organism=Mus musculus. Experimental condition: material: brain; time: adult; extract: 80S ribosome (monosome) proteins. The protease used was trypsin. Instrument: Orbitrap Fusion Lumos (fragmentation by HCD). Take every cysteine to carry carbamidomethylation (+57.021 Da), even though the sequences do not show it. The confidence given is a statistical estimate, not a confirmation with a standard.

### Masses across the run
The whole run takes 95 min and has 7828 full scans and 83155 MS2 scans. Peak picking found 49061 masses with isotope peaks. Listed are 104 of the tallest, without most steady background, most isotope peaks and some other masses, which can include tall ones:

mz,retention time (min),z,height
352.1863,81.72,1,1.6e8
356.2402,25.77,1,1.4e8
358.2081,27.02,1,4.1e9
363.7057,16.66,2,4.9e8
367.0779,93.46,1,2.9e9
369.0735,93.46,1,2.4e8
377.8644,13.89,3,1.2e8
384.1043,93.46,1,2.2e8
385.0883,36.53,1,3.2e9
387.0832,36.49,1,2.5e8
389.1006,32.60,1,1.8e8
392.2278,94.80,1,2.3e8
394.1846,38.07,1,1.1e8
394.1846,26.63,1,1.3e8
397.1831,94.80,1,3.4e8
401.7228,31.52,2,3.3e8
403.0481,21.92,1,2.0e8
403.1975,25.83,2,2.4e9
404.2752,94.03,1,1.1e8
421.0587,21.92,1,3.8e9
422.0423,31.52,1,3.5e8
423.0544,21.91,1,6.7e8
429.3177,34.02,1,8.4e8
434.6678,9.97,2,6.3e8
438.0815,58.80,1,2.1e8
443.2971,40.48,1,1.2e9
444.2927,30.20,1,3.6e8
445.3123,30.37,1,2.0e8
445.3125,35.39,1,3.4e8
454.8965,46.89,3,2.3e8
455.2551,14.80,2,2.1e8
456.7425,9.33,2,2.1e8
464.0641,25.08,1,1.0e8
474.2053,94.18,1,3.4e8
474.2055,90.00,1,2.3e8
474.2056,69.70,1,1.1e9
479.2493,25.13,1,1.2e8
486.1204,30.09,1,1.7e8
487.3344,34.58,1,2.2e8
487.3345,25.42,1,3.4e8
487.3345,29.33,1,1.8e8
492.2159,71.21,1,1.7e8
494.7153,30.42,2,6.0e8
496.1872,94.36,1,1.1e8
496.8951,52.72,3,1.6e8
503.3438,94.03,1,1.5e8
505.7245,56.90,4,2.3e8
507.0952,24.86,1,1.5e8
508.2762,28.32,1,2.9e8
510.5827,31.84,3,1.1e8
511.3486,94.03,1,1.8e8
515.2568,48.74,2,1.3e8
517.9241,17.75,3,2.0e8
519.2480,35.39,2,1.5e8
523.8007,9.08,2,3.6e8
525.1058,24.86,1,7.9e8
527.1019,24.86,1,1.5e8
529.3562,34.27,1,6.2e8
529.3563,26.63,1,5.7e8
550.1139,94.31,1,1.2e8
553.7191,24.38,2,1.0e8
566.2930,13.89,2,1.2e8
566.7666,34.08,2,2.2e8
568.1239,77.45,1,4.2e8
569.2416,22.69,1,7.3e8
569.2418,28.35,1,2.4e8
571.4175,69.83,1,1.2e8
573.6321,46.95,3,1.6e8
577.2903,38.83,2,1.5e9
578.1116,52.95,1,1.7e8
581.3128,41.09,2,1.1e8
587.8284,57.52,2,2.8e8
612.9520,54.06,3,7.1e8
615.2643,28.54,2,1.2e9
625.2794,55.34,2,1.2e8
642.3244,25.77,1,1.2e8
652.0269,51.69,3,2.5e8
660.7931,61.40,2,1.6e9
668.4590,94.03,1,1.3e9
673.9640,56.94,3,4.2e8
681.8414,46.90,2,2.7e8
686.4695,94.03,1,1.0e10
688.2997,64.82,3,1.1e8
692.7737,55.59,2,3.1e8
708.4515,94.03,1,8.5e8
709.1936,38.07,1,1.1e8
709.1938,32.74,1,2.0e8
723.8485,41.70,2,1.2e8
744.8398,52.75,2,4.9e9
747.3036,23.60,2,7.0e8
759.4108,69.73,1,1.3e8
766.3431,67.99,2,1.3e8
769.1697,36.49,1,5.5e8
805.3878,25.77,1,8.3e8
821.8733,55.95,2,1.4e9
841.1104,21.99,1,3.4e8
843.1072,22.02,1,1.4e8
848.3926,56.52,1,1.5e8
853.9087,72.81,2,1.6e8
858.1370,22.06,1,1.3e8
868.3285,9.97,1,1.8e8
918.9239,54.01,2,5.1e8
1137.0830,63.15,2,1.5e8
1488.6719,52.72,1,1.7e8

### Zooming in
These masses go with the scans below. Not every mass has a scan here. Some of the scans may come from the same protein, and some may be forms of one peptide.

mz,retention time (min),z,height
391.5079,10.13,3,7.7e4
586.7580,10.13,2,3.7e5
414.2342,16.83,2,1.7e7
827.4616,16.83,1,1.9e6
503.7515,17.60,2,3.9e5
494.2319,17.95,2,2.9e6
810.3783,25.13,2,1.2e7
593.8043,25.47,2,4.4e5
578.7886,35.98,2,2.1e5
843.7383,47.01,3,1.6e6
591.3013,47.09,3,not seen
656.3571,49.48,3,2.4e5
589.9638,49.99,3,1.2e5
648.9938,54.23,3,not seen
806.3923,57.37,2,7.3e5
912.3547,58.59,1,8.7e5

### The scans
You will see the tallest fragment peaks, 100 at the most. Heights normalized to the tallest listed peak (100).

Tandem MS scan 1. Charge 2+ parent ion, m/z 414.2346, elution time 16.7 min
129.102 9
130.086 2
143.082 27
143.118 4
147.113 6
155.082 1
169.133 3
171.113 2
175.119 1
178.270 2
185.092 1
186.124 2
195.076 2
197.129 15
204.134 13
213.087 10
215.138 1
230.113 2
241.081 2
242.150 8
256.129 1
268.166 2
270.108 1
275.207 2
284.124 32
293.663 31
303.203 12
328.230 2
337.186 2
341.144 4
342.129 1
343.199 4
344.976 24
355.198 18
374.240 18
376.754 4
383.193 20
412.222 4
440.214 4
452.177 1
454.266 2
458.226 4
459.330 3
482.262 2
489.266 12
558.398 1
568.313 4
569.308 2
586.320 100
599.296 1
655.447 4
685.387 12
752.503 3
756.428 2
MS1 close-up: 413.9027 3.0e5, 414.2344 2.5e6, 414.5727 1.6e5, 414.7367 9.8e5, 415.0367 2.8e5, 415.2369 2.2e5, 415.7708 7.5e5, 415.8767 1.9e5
Marked peaks: y6 586.320; internal PDA 284.124; y6 2+ 293.663; b2 143.082; internal AVPD 383.193; y4 374.240; internal VP 197.129; y2 204.134; y5 489.266; y7 685.387; y3 303.203; internal PD 213.087; y1-H2O 129.102; b3 242.150; y1 147.113; y6-H2O 568.313; internal PDAVG 440.214; y7 2+ 343.199; internal AV-CO 143.118; internal VP-CO 169.133; internal AVP 268.166; y2-H2O 186.124; y8 756.428; y1-NH3 130.086; internal AV 171.113; internal PD-CO 185.092
Assignment: AAVPDAVGK, probability 99%
Likely co-fragmented peptide: EETQPPVALKK, charge 3, m/z 413.90; its peaks: y2 275.207; y4 459.330; y5 558.398; y6 655.447; y7 752.503

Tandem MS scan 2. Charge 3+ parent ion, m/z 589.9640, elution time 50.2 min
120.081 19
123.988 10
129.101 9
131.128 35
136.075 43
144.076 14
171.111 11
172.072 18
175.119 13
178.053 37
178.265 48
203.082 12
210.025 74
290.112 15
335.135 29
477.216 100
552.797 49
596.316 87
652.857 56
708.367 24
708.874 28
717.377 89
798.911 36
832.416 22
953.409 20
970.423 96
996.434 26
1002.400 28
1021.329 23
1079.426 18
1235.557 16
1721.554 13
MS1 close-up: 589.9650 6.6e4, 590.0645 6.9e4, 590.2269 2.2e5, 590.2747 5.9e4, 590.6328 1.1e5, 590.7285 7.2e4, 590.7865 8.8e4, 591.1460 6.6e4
Marked peaks: y13 2+ 717.377; y11 2+ 596.316; y12 2+ 652.857; y10 2+ 552.797; imm. Y 136.075; y14 2+ 798.911; b3 335.135; y13-H2O 2+ isotope 708.874; y13-H2O 2+ 708.367; imm. F 120.081; b2 172.072; a2 144.076; y1 175.119
Assignment: NGYELSPTAAANFTRR, probability 90%

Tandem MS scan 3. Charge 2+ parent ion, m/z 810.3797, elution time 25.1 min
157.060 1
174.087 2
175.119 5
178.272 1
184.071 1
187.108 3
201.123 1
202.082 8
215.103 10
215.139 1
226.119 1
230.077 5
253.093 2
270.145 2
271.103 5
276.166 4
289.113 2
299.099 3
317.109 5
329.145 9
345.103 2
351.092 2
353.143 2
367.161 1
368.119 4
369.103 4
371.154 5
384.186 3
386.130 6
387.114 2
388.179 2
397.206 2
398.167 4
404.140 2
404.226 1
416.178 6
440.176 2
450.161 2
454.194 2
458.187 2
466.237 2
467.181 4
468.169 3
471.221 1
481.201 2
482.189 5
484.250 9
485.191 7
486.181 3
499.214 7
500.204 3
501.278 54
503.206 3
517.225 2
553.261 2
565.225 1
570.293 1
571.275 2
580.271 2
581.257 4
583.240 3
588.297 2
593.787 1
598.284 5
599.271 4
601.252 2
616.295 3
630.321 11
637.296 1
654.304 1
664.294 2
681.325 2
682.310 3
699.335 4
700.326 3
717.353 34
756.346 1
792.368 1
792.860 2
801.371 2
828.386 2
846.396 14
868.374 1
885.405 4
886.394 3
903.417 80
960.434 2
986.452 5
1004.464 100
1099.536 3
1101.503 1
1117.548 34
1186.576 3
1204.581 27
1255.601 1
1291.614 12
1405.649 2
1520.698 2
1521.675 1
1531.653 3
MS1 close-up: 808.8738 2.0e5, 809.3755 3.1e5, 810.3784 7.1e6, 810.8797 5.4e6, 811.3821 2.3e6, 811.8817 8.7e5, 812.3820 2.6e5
Marked peaks: y9 1004.464; y4 501.278; y10 1117.548; y11 1204.581; y7 846.396; y12 1291.614; y5 630.321; b2 215.103; y4-NH3 484.250; b3 329.145; internal NS 202.082; b4 416.178; y9-H2O 986.452; y1 175.119; b6-H2O 598.284; internal DNS 317.109; internal DN 230.077; internal NSS-H2O 271.103; y2 276.166; b6-NH3 599.271; b7-H2O 699.335; b4-H2O 398.167; b5 503.206; internal DNS-H2O 299.099; a2 187.108; y10-H2O 1099.536; y11-H2O 1186.576; b6 616.295; b5-NH3 486.181; y13 1405.649; internal NSS 289.113; p-H2O 2+ 801.371; internal NS-CO 174.087; y7-H2O 828.386; internal DNSS 404.140; a6 588.297; y11-H2O 2+ 593.787; internal LT 215.139; internal PQ 226.119; internal NS-H2O 184.071; internal SL 201.123; b8-H2O 756.346; y3 404.226
Assignment: VDNSSLTGESEPQTR, probability 99%

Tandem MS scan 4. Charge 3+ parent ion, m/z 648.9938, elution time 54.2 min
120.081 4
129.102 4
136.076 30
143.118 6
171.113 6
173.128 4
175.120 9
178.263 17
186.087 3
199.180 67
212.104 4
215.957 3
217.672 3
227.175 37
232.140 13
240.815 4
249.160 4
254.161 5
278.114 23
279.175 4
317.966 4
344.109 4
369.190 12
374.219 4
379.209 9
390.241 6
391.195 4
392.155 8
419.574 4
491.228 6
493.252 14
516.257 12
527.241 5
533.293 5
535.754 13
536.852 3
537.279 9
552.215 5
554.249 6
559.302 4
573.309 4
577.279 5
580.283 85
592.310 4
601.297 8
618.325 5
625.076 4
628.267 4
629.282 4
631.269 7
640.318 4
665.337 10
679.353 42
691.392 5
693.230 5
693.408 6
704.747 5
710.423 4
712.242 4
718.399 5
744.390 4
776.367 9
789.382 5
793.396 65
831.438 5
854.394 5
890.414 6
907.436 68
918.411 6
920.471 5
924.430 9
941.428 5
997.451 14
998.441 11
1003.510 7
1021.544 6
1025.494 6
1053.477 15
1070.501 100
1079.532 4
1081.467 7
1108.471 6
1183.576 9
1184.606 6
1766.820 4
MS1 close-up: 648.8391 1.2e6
Marked peaks: y6 793.396; imm. Y 136.076; y5 665.337; y10 1183.576; y1 175.120; y6-NH3 776.367; y7 924.430; y4 537.279; b10-H2O 1003.510; y8 1025.494; b10 1021.544; b9 920.471; b8-H2O 831.438; y3 374.219; imm. F 120.081; b7-H2O 744.390
Assignment: KTFVSQASATMQQYAQR, probability 99%
Likely co-fragmented peptide: LLYNNVSNFGR, charge 2, m/z 648.84; its peaks: b2 227.175; y2 232.140; y3 379.209; b3 390.241; y4 493.252; y5 580.283; b5 618.325; y6 679.353; y8 907.436; y9 1070.501

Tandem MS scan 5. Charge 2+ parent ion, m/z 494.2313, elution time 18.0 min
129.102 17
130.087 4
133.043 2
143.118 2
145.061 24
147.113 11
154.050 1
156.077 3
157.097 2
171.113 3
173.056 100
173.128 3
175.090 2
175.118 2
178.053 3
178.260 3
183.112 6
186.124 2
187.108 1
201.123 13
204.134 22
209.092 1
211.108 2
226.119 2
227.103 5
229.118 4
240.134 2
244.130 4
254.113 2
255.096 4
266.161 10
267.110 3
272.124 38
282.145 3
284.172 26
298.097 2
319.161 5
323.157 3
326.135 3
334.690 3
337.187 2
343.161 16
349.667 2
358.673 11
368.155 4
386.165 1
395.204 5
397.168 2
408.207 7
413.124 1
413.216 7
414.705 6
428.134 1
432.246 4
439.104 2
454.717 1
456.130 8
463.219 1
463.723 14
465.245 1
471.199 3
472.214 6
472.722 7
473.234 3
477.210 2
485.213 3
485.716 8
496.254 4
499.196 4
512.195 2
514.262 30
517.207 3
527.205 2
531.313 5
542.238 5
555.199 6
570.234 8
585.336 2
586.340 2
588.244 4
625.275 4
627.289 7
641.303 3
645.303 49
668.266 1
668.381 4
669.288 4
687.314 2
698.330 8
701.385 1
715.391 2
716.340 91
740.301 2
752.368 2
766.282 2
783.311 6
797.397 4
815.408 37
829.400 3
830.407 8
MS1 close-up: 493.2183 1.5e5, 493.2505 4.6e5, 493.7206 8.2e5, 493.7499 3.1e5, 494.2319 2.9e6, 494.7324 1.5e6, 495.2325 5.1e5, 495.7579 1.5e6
Marked peaks: b1 173.056; y6 716.340; y5 645.303; b2 272.124; y7 815.408; y4 514.262; y2 284.172; a1 145.061; y1-H2O 129.102; b3 343.161; y6 2+ 358.673; y1 147.113; y2-H2O 266.161; y6-H2O 698.330; p-NH3 2+ 485.716; y5-H2O 627.289; y3 413.216; y7 2+ 408.207; y3-H2O 395.204; y1-NH3 130.087; internal TEH 368.155; internal MTEH 499.196; y7-H2O 797.397; a2 244.130; y4-H2O 496.254; internal EH 267.110; y5 2+ 323.157; internal VA 171.113; y6-H2O 2+ 349.667; b2-H2O 254.113; internal VA-CO 143.118
Assignment: [Carbamyl]-EVAMTEHK, probability 90%

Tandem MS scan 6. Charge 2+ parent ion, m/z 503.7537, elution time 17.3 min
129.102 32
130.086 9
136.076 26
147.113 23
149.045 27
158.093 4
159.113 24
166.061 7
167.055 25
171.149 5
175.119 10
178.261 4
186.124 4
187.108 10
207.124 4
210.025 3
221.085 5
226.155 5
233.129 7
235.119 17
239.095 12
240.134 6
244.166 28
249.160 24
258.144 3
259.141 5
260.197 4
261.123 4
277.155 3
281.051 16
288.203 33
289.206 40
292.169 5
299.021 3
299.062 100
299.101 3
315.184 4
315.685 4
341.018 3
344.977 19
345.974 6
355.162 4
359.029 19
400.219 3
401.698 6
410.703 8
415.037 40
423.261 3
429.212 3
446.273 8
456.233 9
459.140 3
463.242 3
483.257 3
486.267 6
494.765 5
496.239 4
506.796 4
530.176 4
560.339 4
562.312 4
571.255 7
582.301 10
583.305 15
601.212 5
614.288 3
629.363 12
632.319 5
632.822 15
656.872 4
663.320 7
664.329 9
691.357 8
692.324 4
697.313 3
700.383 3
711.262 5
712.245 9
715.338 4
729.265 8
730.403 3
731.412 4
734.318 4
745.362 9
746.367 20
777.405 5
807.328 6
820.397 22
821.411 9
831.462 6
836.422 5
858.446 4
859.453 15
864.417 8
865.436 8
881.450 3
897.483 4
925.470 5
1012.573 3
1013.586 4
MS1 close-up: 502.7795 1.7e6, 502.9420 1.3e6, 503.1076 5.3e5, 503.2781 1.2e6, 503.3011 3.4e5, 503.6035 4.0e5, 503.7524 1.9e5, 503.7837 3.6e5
Marked peaks: y1-H2O 129.102; a2 159.113; y1 147.113; y6 820.397; b2 187.108; y1-NH3 130.086; y5 691.357; y6 2+ 410.703; y6-H2O 2+ 401.698; y4 562.312; y3 463.242
Assignment: SVEEVCRK, probability 80%

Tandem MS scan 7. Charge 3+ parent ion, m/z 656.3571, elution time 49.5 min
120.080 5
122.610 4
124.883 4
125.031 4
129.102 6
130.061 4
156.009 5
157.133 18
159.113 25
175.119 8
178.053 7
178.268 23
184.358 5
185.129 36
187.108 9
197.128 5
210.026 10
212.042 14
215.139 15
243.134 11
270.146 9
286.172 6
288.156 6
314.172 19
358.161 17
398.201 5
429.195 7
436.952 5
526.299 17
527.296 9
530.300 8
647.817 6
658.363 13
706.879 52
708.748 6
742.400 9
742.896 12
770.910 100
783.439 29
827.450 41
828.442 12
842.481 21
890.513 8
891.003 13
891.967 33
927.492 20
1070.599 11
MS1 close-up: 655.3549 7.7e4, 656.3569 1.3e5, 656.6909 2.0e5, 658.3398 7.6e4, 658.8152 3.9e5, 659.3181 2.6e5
Marked peaks: y14 2+ 770.910; y12 2+ 706.879; y15 2+ 827.450; b2 185.129; y16 2+ 891.967; y17 2+ 927.492; b3 314.172; a2 157.133; internal EI-CO 215.139; y13 2+ isotope 742.896; internal EI 243.134; y13 2+ 742.400; y1 175.119
Assignment: LAEIGAPIQGSREELVER, probability 90%

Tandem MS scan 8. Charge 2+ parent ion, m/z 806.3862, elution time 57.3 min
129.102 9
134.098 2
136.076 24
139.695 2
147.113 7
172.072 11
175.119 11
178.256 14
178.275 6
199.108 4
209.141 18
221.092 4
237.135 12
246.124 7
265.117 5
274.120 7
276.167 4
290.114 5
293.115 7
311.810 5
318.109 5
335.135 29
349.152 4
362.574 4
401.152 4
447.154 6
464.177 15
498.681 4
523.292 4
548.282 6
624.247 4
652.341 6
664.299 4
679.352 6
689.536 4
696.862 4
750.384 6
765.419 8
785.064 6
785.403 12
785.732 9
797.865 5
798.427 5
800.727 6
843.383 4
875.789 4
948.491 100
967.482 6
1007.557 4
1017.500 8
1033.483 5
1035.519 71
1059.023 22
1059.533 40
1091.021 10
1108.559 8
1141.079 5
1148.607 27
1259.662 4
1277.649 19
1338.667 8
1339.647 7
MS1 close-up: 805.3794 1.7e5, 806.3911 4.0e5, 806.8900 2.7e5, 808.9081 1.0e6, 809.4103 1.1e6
Against scan 2, this peptide measures about 156.11 Da lighter. Shared peaks include that scan's b2, b3 and y1.
Marked peaks: y9 948.491; y10 1035.519; b3 335.135; y11 1148.607; imm. Y 136.076; y12 1277.649; b4 464.177; b2 172.072; y1 175.119; internal YE 293.115; y7 750.384; y6 679.352; b4-NH3 447.154; b3-NH3 318.109; internal YE-CO 265.117; internal GY 221.092; b6 664.299; y2 276.167; internal PT 199.108
Assignment: NGYELSPTAAANFTR, probability 90%

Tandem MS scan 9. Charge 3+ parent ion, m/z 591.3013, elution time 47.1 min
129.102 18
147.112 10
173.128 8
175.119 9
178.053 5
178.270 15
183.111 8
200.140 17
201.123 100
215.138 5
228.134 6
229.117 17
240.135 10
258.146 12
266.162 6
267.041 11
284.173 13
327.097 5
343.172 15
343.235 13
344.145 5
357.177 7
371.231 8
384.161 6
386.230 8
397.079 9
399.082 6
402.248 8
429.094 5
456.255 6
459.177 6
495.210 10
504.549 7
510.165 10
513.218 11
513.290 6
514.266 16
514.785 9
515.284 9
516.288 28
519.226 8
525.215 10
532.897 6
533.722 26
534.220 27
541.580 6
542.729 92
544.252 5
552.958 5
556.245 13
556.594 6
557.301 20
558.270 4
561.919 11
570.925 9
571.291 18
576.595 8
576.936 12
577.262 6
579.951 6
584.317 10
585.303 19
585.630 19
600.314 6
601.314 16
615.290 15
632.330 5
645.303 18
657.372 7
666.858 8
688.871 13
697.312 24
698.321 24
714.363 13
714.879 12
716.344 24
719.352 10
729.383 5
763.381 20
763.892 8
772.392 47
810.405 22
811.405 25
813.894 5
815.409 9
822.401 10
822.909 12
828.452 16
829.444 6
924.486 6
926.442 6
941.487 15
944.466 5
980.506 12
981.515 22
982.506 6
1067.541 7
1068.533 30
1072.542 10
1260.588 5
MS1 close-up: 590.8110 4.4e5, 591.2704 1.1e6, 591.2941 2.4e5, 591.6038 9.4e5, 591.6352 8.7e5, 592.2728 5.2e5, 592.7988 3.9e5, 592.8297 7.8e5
Against scan 5, the neutral mass is about 784.43 Da heavier. The peaks in common include that scan's y1, y2, y4, y5, y6 and y7.
Marked peaks: a2 201.123; y13 2+ 772.392; b7-NH3 811.405; y6 716.344; y6-H2O 698.321; y13-H2O 2+ 763.381; p-H2O 3+ 585.303; p-NH3 3+ 585.630; y1-H2O 129.102; y5 645.303; b2 229.117; y4 514.266; b7 828.452; y2 284.173; y12 2+ 714.879; y9 1072.542; y1 147.112; y7 815.409; y13-NH3 2+ 763.892; y11 2+ 657.372; y2-H2O 266.162; b4 459.177; y8-H2O 926.442; y8 944.466; b3 344.145; y14 3+ 552.958
Assignment: DLDDLKKEVAMTEHK, probability 99%
Likely co-fragmented peptide: ISGLIYEETR, charge 2, m/z 590.81; its peaks: y1 175.119; b3 258.146; b4 371.231; y5 697.312; y6 810.405; y8 980.506; y9 1067.541

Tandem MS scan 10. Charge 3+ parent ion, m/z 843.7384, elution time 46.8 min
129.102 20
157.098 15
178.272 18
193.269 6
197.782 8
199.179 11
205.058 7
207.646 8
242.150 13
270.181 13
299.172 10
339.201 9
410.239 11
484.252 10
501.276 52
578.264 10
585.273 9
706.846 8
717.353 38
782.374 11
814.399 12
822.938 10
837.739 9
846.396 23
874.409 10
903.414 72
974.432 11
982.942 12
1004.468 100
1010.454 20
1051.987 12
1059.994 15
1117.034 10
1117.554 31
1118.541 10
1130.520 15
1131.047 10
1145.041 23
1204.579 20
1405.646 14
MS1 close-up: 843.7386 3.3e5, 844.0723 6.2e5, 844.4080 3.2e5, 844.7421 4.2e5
Compared with scan 3, this peptide measures about 909.45 Da heavier. The peaks in common include scan 3's y4, y7, y9, y10, y11 and y13.
Marked peaks: y9 1004.468; y8 903.414; y4 501.276; y6 717.353; y10 1117.554; y7 846.396; a1 129.102; y11 1204.579; b1 157.098; y21 2+ 1130.520; y13 1405.646; b2 270.181; y18 2+ 982.942; b4-H2O 410.239; y18-NH3 2+ 974.432; b7 782.374; y16 2+ 874.409; y4-NH3 484.252; p-H2O 3+ 837.739; b3-H2O 339.201; b13 2+ 706.846
Assignment: [Carbamyl]-IISAHGCKVDNSSLTGESEPQTR, probability 90%

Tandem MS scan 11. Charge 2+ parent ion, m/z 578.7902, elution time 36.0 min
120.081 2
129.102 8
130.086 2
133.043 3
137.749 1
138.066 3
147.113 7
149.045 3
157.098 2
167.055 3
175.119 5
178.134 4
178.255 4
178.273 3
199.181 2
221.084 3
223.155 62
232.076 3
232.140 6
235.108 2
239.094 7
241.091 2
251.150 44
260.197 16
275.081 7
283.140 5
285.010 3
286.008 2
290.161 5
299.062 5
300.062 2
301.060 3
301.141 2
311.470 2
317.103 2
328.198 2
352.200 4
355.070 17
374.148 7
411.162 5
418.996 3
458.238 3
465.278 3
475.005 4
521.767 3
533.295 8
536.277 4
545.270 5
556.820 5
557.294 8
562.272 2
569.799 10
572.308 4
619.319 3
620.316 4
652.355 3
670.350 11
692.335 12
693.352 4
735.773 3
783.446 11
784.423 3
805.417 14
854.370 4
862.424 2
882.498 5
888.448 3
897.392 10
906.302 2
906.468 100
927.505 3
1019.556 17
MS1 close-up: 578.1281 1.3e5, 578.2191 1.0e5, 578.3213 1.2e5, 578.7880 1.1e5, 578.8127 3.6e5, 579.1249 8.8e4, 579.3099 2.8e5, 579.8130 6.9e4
Marked peaks: y2 260.197; y7 783.446; y6 670.350; b8 897.392; y5 533.295; y1-H2O 129.102; b2 275.081; y1 147.113; b3 374.148; y8 882.498; y9 2+ 521.767; imm. C(cam) 133.043; y1-NH3 130.086
Assignment: [Carbamyl]-ACVIHGTDLK, probability 90%

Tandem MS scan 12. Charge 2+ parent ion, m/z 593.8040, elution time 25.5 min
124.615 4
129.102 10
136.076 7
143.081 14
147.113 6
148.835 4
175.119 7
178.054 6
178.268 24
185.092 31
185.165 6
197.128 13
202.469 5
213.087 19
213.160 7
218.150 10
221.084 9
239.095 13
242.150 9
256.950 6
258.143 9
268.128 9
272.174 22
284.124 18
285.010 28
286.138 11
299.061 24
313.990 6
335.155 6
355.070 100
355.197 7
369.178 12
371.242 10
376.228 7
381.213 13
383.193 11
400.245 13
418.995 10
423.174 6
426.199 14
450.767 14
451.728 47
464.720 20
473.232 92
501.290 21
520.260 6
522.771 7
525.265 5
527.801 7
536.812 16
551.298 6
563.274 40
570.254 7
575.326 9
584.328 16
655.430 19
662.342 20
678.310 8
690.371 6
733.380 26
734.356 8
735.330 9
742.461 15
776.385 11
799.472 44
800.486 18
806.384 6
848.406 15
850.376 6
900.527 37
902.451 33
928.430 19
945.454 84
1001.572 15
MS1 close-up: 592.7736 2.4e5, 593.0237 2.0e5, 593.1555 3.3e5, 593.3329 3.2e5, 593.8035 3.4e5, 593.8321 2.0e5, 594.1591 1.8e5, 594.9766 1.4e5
Against scan 1, this peptide measures about 359.14 Da heavier. Shared peaks include that scan's b2 and b3. Moved by the same mass: scan 1's y2 to 563.274 (y4 here), y3 to 662.342 (y5 here), y4 to 733.380 (y6 here), y5 to 848.406 (y7 here), y6 to 945.454 (y8 here).
Marked peaks: y8 2+ 473.232; y8 945.454; y4 563.274; y6 733.380; y5 662.342; y8-NH3 2+ 464.720; y8-NH3 928.430; internal PDA 284.124; y7 848.406; b2 143.081; internal DAV 286.138; internal AVPD 383.193; b3 242.150; y9 2+ 522.771; y1 175.119; y2 335.155; b6 525.265
Assignment: AAVPDAVGK[Carbamyl]CR, probability 90%

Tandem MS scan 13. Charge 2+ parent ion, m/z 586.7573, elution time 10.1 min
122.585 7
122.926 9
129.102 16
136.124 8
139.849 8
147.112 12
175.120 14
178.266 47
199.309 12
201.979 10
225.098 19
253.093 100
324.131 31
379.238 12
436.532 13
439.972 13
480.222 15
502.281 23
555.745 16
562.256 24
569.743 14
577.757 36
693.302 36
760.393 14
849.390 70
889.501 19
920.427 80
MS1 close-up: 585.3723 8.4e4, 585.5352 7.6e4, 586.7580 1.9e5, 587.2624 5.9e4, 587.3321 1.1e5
Marked peaks: b2 253.093; y9 920.427; y8 849.390; p-H2O 2+ 577.757; y6 693.302; b3 324.131; y5 562.256; a2 225.098; b5 480.222; y1 175.120
Assignment: DHAGVMGESNR, probability 99%

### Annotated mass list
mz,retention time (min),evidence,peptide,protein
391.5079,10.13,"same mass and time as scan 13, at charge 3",DHAGVMGESNR,Rap1gds1
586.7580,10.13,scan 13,DHAGVMGESNR,Rap1gds1
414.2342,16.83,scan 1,AAVPDAVGK,Atp1a3 (or a close relative)
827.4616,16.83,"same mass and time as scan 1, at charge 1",AAVPDAVGK,Atp1a3 (or a close relative)
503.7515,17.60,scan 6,SVEEVCRK (uncertain),"Atp1a3, if the peptide is right"
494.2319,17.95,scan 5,[Carbamyl]-EVAMTEHK,Atp1a3
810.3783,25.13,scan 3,VDNSSLTGESEPQTR,Atp1a3 (or a close relative)
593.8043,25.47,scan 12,AAVPDAVGK[Carbamyl]CR,Atp1a3 (or a close relative)
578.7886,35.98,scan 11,[Carbamyl]-ACVIHGTDLK,Atp1a3
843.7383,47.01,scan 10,[Carbamyl]-IISAHGCKVDNSSLTGESEPQTR,Atp1a3
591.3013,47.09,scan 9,DLDDLKKEVAMTEHK,Atp1a3
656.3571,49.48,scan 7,LAEIGAPIQGSREELVER,Sf3b2
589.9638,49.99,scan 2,NGYELSPTAAANFTRR,Psmb2
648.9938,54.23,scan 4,KTFVSQASATMQQYAQR,Oxr1
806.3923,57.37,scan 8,NGYELSPTAAANFTR,Psmb2
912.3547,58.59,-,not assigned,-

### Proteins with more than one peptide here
- Scans 1, 3, 5, 9, 10, 11 and 12: 7 peptides of Sodium/potassium-transporting ATPase subunit alpha-3 (Atp1a3, Q6PIC6). These scans cover residues 21-35, 195-217, 587-597 and 652-661 of its 1013 residues. 3 of the peptides could also come from a close relative. Scan 6 may belong here too.
- Scans 2 and 8: 2 peptides of Proteasome subunit beta type-2 (Psmb2, Q9R1P3). These scans cover residues 71-86 of its 201 residues.